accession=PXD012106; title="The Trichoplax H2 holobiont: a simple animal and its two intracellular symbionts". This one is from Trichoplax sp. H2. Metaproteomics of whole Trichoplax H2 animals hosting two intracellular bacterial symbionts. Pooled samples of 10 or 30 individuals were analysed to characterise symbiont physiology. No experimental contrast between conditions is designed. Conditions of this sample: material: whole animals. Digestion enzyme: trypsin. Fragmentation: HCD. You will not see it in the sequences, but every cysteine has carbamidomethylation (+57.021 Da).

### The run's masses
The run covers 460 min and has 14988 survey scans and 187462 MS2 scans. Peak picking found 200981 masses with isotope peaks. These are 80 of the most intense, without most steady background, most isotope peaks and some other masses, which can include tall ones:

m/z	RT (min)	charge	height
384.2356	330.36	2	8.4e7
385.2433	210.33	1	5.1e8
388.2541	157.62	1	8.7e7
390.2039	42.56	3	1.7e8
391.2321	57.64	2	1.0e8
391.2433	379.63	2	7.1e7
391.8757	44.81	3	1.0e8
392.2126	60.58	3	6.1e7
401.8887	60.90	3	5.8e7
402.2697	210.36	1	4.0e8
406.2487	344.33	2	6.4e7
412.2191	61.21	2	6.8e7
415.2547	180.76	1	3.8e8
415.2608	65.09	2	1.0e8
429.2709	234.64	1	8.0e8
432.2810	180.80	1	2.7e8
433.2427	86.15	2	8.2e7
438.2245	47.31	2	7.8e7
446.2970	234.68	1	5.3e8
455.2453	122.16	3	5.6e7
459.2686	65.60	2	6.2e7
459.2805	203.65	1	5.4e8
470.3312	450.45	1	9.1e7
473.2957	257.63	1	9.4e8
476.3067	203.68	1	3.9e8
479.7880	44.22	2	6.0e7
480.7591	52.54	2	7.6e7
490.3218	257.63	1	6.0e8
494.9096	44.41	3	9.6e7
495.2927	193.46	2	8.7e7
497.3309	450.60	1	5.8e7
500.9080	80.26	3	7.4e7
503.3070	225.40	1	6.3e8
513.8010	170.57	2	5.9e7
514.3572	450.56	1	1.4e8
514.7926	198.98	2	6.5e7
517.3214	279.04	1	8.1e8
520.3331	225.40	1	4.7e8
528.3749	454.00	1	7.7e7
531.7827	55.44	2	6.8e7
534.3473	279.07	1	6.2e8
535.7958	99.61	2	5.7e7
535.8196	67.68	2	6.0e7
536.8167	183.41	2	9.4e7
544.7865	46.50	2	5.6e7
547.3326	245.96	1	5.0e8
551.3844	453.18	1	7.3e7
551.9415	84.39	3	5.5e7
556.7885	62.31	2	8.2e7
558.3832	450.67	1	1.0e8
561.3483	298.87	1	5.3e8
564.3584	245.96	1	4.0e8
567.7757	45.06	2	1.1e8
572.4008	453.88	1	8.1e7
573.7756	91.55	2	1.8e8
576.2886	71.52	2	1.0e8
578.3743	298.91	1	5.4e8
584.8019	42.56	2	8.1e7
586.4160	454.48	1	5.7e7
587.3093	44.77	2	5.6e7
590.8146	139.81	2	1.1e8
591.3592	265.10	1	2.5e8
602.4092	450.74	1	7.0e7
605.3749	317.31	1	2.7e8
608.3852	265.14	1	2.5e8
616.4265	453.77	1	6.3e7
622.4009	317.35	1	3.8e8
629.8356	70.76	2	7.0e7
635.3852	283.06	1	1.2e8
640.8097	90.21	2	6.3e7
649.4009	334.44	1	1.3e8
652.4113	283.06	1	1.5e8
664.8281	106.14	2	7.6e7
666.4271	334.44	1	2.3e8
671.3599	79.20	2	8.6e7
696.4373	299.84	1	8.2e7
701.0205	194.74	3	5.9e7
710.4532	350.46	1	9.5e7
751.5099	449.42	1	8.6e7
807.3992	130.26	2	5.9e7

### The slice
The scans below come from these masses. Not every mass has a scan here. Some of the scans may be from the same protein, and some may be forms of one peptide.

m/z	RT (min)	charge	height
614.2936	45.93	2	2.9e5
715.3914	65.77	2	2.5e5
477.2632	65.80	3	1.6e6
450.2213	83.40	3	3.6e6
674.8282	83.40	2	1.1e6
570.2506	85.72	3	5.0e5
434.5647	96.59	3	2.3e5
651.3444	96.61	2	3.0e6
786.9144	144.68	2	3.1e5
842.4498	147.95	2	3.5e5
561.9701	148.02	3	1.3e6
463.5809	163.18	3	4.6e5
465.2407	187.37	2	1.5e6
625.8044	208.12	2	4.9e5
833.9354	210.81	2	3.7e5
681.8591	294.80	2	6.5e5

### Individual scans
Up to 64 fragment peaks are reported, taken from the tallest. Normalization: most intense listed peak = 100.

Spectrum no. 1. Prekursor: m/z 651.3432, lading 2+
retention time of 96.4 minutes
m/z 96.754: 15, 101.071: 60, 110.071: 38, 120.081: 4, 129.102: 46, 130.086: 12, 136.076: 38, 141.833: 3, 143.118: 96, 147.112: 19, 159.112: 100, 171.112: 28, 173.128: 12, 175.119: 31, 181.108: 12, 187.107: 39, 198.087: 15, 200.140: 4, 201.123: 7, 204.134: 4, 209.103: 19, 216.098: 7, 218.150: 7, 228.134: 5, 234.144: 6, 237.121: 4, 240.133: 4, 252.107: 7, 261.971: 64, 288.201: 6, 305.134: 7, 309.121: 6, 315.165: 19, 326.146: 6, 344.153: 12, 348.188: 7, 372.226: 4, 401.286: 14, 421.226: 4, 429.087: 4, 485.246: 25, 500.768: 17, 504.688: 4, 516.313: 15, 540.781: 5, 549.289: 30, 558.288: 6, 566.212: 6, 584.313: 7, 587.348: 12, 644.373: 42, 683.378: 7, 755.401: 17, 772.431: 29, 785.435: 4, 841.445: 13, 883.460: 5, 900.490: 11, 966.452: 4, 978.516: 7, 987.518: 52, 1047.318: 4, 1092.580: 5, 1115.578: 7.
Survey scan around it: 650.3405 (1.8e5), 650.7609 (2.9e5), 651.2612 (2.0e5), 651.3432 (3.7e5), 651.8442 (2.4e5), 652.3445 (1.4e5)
Candidates: {"SVQSQQGADLLR": "99%"}
Source protein: Death domain-containing protein (TRIADDRAFT_61459, B3SB17, Trichoplax adhaerens)
Fragment ions: 101.071 imm Q | 159.112 a2 | 175.119 y1 | 187.107 b2 | 288.201 y2 | 315.165 b3 | 326.146 internal QSQ-H2O | 344.153 internal QSQ | 401.286 y3 | 516.313 y4 | 549.289 y10-H2O²⁺ | 558.288 y10²⁺ | 587.348 y5 | 644.373 y6 | 755.401 y7-NH3 | 772.431 y7 | 883.460 y8-NH3 | 900.490 y8 | 987.518 y9 | 1115.578 y10

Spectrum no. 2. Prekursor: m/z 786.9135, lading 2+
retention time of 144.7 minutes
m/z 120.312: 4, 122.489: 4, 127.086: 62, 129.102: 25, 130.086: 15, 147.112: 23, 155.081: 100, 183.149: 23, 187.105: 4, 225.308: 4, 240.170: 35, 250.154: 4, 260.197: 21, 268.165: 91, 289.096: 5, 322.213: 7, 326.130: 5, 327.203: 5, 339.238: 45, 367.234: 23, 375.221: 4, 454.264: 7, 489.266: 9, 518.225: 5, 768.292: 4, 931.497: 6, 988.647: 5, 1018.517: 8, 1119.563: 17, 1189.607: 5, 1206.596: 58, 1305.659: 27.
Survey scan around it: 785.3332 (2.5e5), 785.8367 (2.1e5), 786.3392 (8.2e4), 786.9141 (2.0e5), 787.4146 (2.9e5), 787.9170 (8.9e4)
Candidates: {"GPIVSTSNQSLNDLK": "99%"}
Source protein: Bromo domain-containing protein (TRIADDRAFT_52538, B3RJ20, Trichoplax adhaerens)
Fragment ions: 127.086 a2 | 129.102 y1-H2O | 130.086 y1-NH3 | 147.112 y1 | 155.081 b2 | 187.105 internal VS | 240.170 a3 | 250.154 b3-H2O | 260.197 y2 | 268.165 b3 | 339.238 a4 | 367.234 b4 | 375.221 y3 | 454.264 b5 | 489.266 y4 | 1018.517 y9 | 1119.563 y10 | 1206.596 y11 | 1305.659 y12

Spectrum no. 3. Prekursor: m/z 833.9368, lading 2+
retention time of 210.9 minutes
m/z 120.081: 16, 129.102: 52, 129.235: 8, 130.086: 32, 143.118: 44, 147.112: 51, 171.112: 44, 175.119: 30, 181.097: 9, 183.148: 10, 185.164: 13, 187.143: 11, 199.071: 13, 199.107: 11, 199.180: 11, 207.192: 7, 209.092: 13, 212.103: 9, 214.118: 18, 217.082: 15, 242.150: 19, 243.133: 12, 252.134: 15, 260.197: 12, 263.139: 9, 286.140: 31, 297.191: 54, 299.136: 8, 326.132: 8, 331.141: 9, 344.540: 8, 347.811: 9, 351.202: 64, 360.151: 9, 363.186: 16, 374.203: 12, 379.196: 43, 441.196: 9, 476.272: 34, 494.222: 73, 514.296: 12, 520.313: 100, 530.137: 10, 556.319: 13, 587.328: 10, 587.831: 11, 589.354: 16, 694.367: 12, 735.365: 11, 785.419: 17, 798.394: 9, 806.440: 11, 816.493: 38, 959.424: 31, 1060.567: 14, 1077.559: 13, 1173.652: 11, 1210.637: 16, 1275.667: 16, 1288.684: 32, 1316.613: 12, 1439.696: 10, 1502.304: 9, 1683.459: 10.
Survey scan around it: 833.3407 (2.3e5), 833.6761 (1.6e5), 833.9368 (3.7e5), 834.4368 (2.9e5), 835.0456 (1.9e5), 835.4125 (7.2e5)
Candidates: {"[-17.0265]-QPAVDLDEPAKPYIK": "99%"}
Source protein: Death domain-containing protein (TRIADDRAFT_61459, B3SB17, Trichoplax adhaerens)
Fragment ions: 129.102 y1-H2O | 130.086 y1-NH3 | 147.112 y1 | 181.097 a2 | 209.092 b2 | 252.134 a3 | 260.197 y2 | 286.140 internal AVD | 297.191 internal PAK | 351.202 a4 | 379.196 b4 | 494.222 b5 | 520.313 y4 | 587.328 y10²⁺ | 587.831 y10²⁺ isotope | 694.367 y12²⁺ | 816.493 y7 | 1060.567 y9 | 1173.652 y10 | 1288.684 y11

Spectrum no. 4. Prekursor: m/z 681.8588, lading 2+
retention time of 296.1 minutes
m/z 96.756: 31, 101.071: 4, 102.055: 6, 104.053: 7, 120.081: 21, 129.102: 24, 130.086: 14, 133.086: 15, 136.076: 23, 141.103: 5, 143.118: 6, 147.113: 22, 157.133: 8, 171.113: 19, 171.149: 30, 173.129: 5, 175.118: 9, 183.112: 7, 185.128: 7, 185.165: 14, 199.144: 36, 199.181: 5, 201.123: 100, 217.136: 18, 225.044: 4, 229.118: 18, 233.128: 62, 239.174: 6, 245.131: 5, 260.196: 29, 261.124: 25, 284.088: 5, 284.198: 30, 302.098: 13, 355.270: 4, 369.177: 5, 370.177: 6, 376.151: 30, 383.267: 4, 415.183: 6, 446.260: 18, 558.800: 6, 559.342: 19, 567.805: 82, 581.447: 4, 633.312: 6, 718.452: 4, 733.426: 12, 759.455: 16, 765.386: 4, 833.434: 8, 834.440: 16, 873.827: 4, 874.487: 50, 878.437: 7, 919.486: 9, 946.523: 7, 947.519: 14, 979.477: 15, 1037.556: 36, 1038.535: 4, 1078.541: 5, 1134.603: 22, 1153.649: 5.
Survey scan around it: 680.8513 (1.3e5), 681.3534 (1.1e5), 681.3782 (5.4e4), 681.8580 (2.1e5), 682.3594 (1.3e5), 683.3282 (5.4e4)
Candidates: {"DLPYDSLIGEIK": "99%"}
Source protein: Death domain-containing protein (TRIADDRAFT_61459, B3SB17, Trichoplax adhaerens)
Fragment ions: 102.055 imm E | 129.102 y1-H2O | 130.086 y1-NH3 | 136.076 imm Y | 143.118 internal IG-CO | 147.113 y1 | 171.113 internal IG | 201.123 a2 | 229.118 b2 | 233.128 internal PY-CO | 260.196 y2 | 261.124 internal PY | 284.198 internal LIG | 376.151 internal PYD | 446.260 y4 | 558.800 y10-H2O²⁺ | 559.342 y5 | 567.805 y10²⁺ | 759.455 y7 | 874.487 y8 | 1037.556 y9 | 1134.603 y10

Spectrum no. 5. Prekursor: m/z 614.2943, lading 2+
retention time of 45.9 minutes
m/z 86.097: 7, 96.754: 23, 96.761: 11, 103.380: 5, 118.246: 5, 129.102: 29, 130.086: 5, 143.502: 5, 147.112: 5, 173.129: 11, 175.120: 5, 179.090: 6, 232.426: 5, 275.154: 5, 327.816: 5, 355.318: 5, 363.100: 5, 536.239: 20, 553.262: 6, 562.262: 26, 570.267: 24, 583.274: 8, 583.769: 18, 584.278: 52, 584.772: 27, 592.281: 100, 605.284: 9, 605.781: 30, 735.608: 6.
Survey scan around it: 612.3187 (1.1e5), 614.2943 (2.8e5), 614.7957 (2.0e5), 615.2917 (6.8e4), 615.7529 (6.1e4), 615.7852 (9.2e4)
Candidates: not identified

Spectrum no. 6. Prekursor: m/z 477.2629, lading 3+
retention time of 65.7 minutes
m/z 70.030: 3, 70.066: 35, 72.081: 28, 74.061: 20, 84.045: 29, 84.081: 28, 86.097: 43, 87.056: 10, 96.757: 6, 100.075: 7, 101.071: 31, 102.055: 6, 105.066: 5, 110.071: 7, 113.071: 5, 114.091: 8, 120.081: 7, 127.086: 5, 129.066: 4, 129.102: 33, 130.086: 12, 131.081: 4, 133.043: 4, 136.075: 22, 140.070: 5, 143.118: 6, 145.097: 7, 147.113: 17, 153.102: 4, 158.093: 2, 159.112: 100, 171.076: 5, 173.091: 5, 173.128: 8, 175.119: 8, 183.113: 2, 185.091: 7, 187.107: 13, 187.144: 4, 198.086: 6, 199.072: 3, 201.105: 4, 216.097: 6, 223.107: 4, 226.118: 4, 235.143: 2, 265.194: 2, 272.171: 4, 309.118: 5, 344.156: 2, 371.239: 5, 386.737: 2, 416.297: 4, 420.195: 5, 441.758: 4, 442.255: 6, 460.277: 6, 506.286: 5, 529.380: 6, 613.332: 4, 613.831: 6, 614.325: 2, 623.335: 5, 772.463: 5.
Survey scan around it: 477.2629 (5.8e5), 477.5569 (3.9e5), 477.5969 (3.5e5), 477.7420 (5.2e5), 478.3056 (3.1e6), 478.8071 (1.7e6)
Compared with scan 1, the neutral mass is about 128.10 Da heavier. The peaks in common include that scan's b2. Moved by the same mass: that scan's y2 to 416.297 (y3 here), y3 to 529.380 (y4 here), y6 to 772.463 (y7 here).
Candidates: {"SVQSQQGADLLRK": "90%"}
Source protein: Death domain-containing protein (TRIADDRAFT_61459, B3SB17, Trichoplax adhaerens)
Fragment ions: 72.081 imm V | 74.061 y1²⁺ | 84.045 imm Q-NH3 | 84.081 imm K-NH3 | 86.097 imm L/I | 101.071 imm Q | 129.066 internal GA | 129.102 y1-H2O | 130.086 y1-NH3 | 147.113 y1 | 159.112 a2 | 187.107 b2 | 198.086 internal QS-H2O | 216.097 internal QS | 265.194 y4²⁺ | 344.156 internal QSQ | 386.737 y7²⁺ | 416.297 y3 | 441.758 y8-H2O²⁺ | 442.255 y8-NH3²⁺ | 506.286 y9-NH3²⁺ | 529.380 y4 | 613.332 y11-H2O²⁺ | 613.831 y11-NH3²⁺ | 772.463 y7

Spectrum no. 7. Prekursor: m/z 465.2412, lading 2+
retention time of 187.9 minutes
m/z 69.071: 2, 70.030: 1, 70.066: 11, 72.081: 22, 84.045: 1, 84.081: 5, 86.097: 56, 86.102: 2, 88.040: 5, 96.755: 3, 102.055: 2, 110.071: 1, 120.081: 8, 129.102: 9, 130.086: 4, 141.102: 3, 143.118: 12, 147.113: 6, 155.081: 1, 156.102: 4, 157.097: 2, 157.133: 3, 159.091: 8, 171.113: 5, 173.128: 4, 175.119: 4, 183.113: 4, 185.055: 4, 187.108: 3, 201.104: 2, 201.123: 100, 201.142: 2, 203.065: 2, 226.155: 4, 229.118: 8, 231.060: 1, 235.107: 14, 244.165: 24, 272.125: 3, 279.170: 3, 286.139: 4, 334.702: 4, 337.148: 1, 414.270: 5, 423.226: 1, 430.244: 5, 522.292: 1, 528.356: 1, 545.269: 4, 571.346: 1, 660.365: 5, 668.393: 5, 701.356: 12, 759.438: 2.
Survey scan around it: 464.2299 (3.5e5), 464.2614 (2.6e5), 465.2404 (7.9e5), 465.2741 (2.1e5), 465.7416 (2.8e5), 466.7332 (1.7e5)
Candidates: {"DIGVDWPK": "99%"}
Source protein: Death domain-containing protein (TRIADDRAFT_61459, B3SB17, Trichoplax adhaerens)
Fragment ions: 70.066 imm P | 72.081 imm V | 84.081 imm K-NH3 | 86.097 imm L/I | 88.040 a1 | 129.102 y1-H2O | 130.086 y1-NH3 | 143.118 internal IG-CO | 147.113 y1 | 157.097 internal GV | 159.091 imm W | 171.113 internal IG | 201.123 a2 | 226.155 y2-H2O | 229.118 b2 | 244.165 y2 | 272.125 internal GVD | 286.139 b3 | 430.244 y3 | 545.269 y4 | 701.356 y6

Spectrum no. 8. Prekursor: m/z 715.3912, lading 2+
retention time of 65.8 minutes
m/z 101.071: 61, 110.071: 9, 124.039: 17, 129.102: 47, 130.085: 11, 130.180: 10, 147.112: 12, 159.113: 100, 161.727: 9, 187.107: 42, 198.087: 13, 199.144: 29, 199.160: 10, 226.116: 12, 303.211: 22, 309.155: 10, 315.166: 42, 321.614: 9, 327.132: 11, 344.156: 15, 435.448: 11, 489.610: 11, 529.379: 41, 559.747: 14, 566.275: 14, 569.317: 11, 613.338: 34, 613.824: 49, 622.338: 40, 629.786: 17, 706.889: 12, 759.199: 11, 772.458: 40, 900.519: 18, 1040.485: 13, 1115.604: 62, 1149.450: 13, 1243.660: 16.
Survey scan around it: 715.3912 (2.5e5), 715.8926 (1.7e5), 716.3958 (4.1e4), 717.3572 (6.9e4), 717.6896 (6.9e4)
The same neutral mass as scan 6, in a different charge state and at about the same time. The peaks in common include that scan's b2, y1, y4 and y7.
Candidates: {"SVQSQQGADLLRK": "99%"}
Source protein: Death domain-containing protein (TRIADDRAFT_61459, B3SB17, Trichoplax adhaerens)
Fragment ions: 101.071 imm Q | 129.102 y1-H2O | 130.085 y1-NH3 | 147.112 y1 | 159.113 a2 | 187.107 b2 | 303.211 y2 | 315.166 b3 | 344.156 internal QSQ | 529.379 y4 | 613.338 y11-H2O²⁺ | 613.824 y11-NH3²⁺ | 622.338 y11²⁺ | 772.458 y7 | 900.519 y8 | 1115.604 y10 | 1243.660 y11

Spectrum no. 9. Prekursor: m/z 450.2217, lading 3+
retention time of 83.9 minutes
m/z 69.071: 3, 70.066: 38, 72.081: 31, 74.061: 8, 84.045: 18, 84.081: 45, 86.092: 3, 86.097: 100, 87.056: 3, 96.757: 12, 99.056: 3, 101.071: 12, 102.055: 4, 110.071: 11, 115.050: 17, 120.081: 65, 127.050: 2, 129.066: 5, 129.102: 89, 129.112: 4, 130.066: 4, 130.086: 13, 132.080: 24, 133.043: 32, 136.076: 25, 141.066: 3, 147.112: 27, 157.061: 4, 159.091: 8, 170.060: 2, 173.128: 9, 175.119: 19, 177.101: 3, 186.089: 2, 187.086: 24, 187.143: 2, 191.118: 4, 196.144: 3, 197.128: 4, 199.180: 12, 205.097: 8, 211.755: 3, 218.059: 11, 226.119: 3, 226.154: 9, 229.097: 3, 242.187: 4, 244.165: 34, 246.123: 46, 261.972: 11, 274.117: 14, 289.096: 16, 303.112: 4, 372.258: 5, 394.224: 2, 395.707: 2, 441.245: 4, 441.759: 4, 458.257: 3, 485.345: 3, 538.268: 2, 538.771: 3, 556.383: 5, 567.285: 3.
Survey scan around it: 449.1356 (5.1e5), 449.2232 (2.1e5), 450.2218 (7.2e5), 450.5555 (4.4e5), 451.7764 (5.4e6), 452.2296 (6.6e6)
Candidates: {"SWCGACAALKPK": "99%"}
Source protein: Thioredoxin domain-containing protein 12 (TRIADDRAFT_59397, B3S4Y8, Trichoplax adhaerens)
Fragment ions: 70.066 imm P | 74.061 y1²⁺ | 84.081 imm K-NH3 | 86.097 imm L/I | 129.102 y1-H2O | 130.086 y1-NH3 | 133.043 imm C(cam) | 147.112 y1 | 159.091 imm W | 226.154 y2-H2O | 244.165 y2 | 246.123 a2 | 274.117 b2 | 289.096 internal CGA | 303.112 internal ACA | 372.258 y3 | 394.224 y7²⁺ | 458.257 y9²⁺ | 485.345 y4 | 538.268 y10²⁺ | 538.771 y10²⁺ isotope | 556.383 y5

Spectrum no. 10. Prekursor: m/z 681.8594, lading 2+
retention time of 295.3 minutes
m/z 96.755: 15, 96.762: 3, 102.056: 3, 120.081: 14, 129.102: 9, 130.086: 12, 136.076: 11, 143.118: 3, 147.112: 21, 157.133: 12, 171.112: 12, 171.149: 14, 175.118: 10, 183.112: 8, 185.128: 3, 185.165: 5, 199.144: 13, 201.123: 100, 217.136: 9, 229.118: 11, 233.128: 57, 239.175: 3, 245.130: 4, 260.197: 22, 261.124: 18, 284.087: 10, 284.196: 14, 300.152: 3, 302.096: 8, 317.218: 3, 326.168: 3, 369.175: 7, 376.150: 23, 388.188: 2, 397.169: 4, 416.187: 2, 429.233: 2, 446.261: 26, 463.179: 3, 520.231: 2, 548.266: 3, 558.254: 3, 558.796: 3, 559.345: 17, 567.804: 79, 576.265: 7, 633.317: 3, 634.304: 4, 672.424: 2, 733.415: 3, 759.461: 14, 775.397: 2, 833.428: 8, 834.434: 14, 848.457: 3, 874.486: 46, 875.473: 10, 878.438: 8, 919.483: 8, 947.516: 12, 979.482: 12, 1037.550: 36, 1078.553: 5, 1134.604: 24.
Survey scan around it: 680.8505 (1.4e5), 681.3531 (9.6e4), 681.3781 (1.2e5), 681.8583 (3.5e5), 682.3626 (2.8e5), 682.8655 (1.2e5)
Same precursor as scan 4. Recurring here: scan 4's y2, y4, y5, y7, y8, y9, y10 and y10²⁺.
Candidates: {"DLPYDSLIGEIK": "99%"}
Source protein: Death domain-containing protein (TRIADDRAFT_61459, B3SB17, Trichoplax adhaerens)
Fragment ions: 102.056 imm E | 129.102 y1-H2O | 130.086 y1-NH3 | 136.076 imm Y | 143.118 internal IG-CO | 147.112 y1 | 171.112 internal IG | 201.123 a2 | 229.118 b2 | 233.128 internal PY-CO | 260.197 y2 | 261.124 internal PY | 284.196 internal LIG | 326.168 b3 | 376.150 internal PYD | 429.233 y4-NH3 | 446.261 y4 | 463.179 internal PYDS | 558.796 y10-H2O²⁺ | 559.345 y5 | 567.804 y10²⁺ | 576.265 internal PYDSL | 672.424 y6 | 759.461 y7 | 874.486 y8 | 1037.550 y9 | 1134.604 y10

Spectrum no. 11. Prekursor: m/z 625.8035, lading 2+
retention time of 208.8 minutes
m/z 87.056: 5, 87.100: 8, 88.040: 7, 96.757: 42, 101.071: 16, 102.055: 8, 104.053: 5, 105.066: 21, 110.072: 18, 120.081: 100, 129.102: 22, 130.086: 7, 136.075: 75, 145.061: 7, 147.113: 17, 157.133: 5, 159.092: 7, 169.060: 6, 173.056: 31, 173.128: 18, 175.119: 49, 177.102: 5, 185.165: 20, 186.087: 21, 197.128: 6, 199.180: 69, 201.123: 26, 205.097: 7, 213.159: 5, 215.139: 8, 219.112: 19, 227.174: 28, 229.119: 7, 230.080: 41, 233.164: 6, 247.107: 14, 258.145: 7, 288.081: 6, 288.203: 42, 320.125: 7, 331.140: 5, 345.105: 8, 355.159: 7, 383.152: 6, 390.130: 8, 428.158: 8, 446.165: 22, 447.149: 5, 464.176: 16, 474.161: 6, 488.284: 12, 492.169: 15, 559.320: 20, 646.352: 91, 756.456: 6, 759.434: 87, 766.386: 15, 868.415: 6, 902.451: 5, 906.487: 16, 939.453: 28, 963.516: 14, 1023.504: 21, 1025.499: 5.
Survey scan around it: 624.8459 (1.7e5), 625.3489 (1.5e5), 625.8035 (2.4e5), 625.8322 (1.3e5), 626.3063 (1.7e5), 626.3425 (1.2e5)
Candidates: no confident match

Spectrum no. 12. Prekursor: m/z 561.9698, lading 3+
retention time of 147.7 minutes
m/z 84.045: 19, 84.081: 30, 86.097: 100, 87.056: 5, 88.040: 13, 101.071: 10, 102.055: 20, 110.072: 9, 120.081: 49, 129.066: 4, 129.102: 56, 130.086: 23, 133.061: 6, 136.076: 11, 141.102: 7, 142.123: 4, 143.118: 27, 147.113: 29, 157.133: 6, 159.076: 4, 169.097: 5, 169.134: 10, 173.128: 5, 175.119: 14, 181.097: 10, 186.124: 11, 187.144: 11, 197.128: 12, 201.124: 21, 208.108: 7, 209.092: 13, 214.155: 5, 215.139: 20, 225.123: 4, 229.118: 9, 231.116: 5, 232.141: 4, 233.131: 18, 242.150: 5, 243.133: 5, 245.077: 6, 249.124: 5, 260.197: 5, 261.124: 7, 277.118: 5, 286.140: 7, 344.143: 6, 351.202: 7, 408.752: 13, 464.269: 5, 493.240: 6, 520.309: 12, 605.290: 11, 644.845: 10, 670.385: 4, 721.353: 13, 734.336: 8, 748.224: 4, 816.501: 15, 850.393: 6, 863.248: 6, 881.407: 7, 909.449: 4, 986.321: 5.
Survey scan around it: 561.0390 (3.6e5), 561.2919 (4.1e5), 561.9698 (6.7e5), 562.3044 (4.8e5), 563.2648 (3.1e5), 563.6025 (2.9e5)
Relative to scan 3, the neutral mass is about 17.03 Da heavier. Shared peaks include that scan's y1, y2, y4 and y7.
Candidates: {"QPAVDLDEPAKPYIK": "90%"}
Source protein: Death domain-containing protein (TRIADDRAFT_61459, B3SB17, Trichoplax adhaerens)
Fragment ions: 84.045 imm E-H2O | 84.081 imm K-NH3 | 86.097 imm L/I | 88.040 imm D | 101.071 a1 | 102.055 imm E | 129.102 y1-H2O | 130.086 y1-NH3 | 136.076 imm Y | 147.113 y1 | 208.108 b2-H2O | 209.092 b2-NH3 | 260.197 y2 | 286.140 internal AVD | 344.143 internal DLD | 408.752 y7²⁺ | 464.269 y8-H2O²⁺ | 493.240 b5-H2O | 520.309 y4 | 644.845 y11²⁺ | 721.353 b7-H2O | 816.501 y7 | 850.393 b8-H2O

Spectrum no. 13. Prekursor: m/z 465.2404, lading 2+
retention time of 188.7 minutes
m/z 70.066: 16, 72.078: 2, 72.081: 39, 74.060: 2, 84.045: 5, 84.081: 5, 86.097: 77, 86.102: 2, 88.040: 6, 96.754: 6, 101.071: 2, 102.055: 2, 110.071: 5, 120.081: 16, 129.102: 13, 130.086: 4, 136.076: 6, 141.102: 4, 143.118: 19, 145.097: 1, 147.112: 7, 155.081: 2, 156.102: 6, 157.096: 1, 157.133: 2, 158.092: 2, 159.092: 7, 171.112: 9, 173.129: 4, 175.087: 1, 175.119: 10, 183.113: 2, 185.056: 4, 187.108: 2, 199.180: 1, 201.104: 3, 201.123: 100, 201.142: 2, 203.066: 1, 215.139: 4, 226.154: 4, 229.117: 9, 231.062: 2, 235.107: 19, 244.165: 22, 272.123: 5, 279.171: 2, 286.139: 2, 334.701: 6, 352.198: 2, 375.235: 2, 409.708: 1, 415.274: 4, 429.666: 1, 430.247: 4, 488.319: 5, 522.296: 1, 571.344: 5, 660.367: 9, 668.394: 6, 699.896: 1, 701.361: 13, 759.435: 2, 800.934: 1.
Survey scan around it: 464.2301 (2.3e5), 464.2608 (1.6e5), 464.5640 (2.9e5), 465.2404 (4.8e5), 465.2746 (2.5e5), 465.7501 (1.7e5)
Same precursor as scan 7. The peaks in common include scan 7's b2, b3, y1, y2, y3 and y6.
Candidates: {"DIGVDWPK": "98%"}
Source protein: Death domain-containing protein (TRIADDRAFT_61459, B3SB17, Trichoplax adhaerens)
Fragment ions: 70.066 imm P | 72.081 imm V | 84.081 imm K-NH3 | 86.097 imm L/I | 88.040 a1 | 129.102 y1-H2O | 130.086 y1-NH3 | 143.118 internal IG-CO | 147.112 y1 | 157.096 internal GV | 159.092 imm W | 171.112 internal IG | 201.123 a2 | 226.154 y2-H2O | 229.117 b2 | 244.165 y2 | 272.123 internal GVD | 286.139 b3 | 430.247 y3 | 701.361 y6

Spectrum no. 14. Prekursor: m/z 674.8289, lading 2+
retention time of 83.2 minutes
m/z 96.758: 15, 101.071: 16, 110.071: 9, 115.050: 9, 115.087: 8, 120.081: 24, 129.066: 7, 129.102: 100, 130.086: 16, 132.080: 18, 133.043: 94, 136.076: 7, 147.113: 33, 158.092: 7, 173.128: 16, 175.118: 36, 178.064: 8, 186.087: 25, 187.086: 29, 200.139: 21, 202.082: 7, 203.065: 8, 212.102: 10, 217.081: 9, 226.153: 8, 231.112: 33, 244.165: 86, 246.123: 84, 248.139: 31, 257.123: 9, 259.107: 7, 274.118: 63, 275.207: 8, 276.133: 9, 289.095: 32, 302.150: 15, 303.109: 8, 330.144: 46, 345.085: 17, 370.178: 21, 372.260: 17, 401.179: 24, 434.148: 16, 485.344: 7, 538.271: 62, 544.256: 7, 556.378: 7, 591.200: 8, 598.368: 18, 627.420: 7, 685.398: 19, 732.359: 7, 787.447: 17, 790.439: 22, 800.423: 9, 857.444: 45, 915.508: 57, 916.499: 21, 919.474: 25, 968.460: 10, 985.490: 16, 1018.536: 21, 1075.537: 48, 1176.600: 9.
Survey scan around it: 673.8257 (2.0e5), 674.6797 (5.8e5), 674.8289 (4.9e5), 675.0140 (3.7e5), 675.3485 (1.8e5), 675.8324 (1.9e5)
Same neutral mass as scan 9, at another charge. Recurring here: that scan's b2, y1, y2, y3, y4, y5 and y10²⁺.
Candidates: {"SWCGACAALKPK": "99%"}
Source protein: Thioredoxin domain-containing protein 12 (TRIADDRAFT_59397, B3S4Y8, Trichoplax adhaerens)
Fragment ions: 129.102 y1-H2O | 130.086 y1-NH3 | 133.043 imm C(cam) | 147.113 y1 | 226.153 y2-H2O | 244.165 y2 | 246.123 a2 | 274.118 b2 | 289.095 internal CGA | 303.109 internal ACA | 372.260 y3 | 434.148 b3 | 485.344 y4 | 538.271 y10²⁺ | 556.378 y5 | 627.420 y6 | 787.447 y7 | 915.508 y9 | 1075.537 y10

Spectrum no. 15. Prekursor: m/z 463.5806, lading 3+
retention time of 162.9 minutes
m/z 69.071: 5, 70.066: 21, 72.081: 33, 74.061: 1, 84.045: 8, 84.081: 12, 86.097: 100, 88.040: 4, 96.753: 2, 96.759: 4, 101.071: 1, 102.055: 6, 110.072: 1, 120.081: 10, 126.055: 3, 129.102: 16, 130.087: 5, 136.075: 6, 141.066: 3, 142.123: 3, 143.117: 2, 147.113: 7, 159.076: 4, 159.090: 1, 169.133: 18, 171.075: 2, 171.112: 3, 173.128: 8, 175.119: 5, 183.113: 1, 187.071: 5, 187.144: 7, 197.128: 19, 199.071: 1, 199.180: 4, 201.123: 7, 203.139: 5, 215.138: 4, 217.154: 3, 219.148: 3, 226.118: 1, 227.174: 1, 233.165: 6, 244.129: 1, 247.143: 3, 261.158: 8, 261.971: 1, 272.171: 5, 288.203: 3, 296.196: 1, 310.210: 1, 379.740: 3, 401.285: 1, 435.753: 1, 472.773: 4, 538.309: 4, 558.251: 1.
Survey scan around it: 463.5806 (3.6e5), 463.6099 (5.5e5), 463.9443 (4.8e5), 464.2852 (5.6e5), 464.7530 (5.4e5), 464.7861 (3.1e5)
Candidates: no confident match

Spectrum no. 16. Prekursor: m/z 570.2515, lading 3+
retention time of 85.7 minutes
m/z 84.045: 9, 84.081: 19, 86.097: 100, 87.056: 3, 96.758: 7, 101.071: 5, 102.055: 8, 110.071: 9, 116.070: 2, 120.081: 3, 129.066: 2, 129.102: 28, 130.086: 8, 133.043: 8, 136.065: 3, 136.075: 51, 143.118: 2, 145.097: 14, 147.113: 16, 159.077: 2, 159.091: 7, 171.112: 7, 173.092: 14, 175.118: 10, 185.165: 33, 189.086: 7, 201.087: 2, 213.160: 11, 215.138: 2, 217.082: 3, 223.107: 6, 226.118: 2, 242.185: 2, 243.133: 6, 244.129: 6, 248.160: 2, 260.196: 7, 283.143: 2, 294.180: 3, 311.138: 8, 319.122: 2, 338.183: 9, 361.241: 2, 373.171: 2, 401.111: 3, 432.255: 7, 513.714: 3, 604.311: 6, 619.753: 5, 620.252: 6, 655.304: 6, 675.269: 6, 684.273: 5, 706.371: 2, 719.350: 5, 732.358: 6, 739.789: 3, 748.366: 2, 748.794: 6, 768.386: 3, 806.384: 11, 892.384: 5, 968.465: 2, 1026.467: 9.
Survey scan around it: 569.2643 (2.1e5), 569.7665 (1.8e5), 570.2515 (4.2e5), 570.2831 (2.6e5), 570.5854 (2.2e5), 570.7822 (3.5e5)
Candidates: {"VLEECWCQGDKER": "99%"}
Source protein: PDEase domain-containing protein (TRIADDRAFT_50458, B3S1R3, Trichoplax adhaerens)
Fragment ions: 84.045 imm E-H2O | 84.081 imm K-NH3 | 86.097 imm L/I | 101.071 imm Q | 102.055 imm E | 133.043 imm C(cam) | 159.091 imm W | 175.118 y1 | 185.165 a2 | 213.160 b2 | 373.171 internal DKE | 432.255 y3 | 604.311 y5 | 619.753 y9²⁺ | 620.252 y9²⁺ isotope | 675.269 y10-H2O²⁺ | 684.273 y10²⁺ | 732.358 y6 | 739.789 y11-H2O²⁺ | 748.794 y11²⁺ | 892.384 y7
Probably mixed in: IGYSDQDTIK, 2+, precursor 570.28. Ions: 147.113 y1 | 171.112 b2 | 260.196 y2 | 361.241 y3 | 719.350 y6 | 806.384 y7 | 1026.467 y9

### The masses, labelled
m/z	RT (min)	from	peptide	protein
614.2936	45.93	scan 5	unknown	-
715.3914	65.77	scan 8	SVQSQQGADLLRK	Death domain-containing protein (B3SB17)
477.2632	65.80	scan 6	SVQSQQGADLLRK	Death domain-containing protein (B3SB17)
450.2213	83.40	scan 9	SWCGACAALKPK	Thioredoxin domain-containing protein 12 (B3S4Y8)
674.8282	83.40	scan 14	SWCGACAALKPK	Thioredoxin domain-containing protein 12 (B3S4Y8)
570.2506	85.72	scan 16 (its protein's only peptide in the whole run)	VLEECWCQGDKER	PDEase domain-containing protein (B3S1R3) (rests on one peptide)
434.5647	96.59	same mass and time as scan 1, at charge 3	SVQSQQGADLLR	Death domain-containing protein (B3SB17)
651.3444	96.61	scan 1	SVQSQQGADLLR	Death domain-containing protein (B3SB17)
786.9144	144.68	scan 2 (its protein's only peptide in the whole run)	GPIVSTSNQSLNDLK	Bromo domain-containing protein (B3RJ20) (rests on one peptide)
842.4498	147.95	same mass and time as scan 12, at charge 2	QPAVDLDEPAKPYIK	Death domain-containing protein (B3SB17)
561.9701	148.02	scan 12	QPAVDLDEPAKPYIK	Death domain-containing protein (B3SB17)
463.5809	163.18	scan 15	unknown	-
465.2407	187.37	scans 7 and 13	DIGVDWPK	Death domain-containing protein (B3SB17)
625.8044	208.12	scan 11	unknown	-
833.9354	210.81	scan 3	[-17.0265]-QPAVDLDEPAKPYIK	Death domain-containing protein (B3SB17)
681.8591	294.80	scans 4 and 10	DLPYDSLIGEIK	Death domain-containing protein (B3SB17)

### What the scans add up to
- Scans 1, 3, 4, 6, 7, 8, 10, 12 and 13: 5 peptides of Death domain-containing protein (TRIADDRAFT_61459, B3SB17, Trichoplax adhaerens). These scans cover residues 20-31, 81-93, 119-133 and 138-145 of its 213 residues.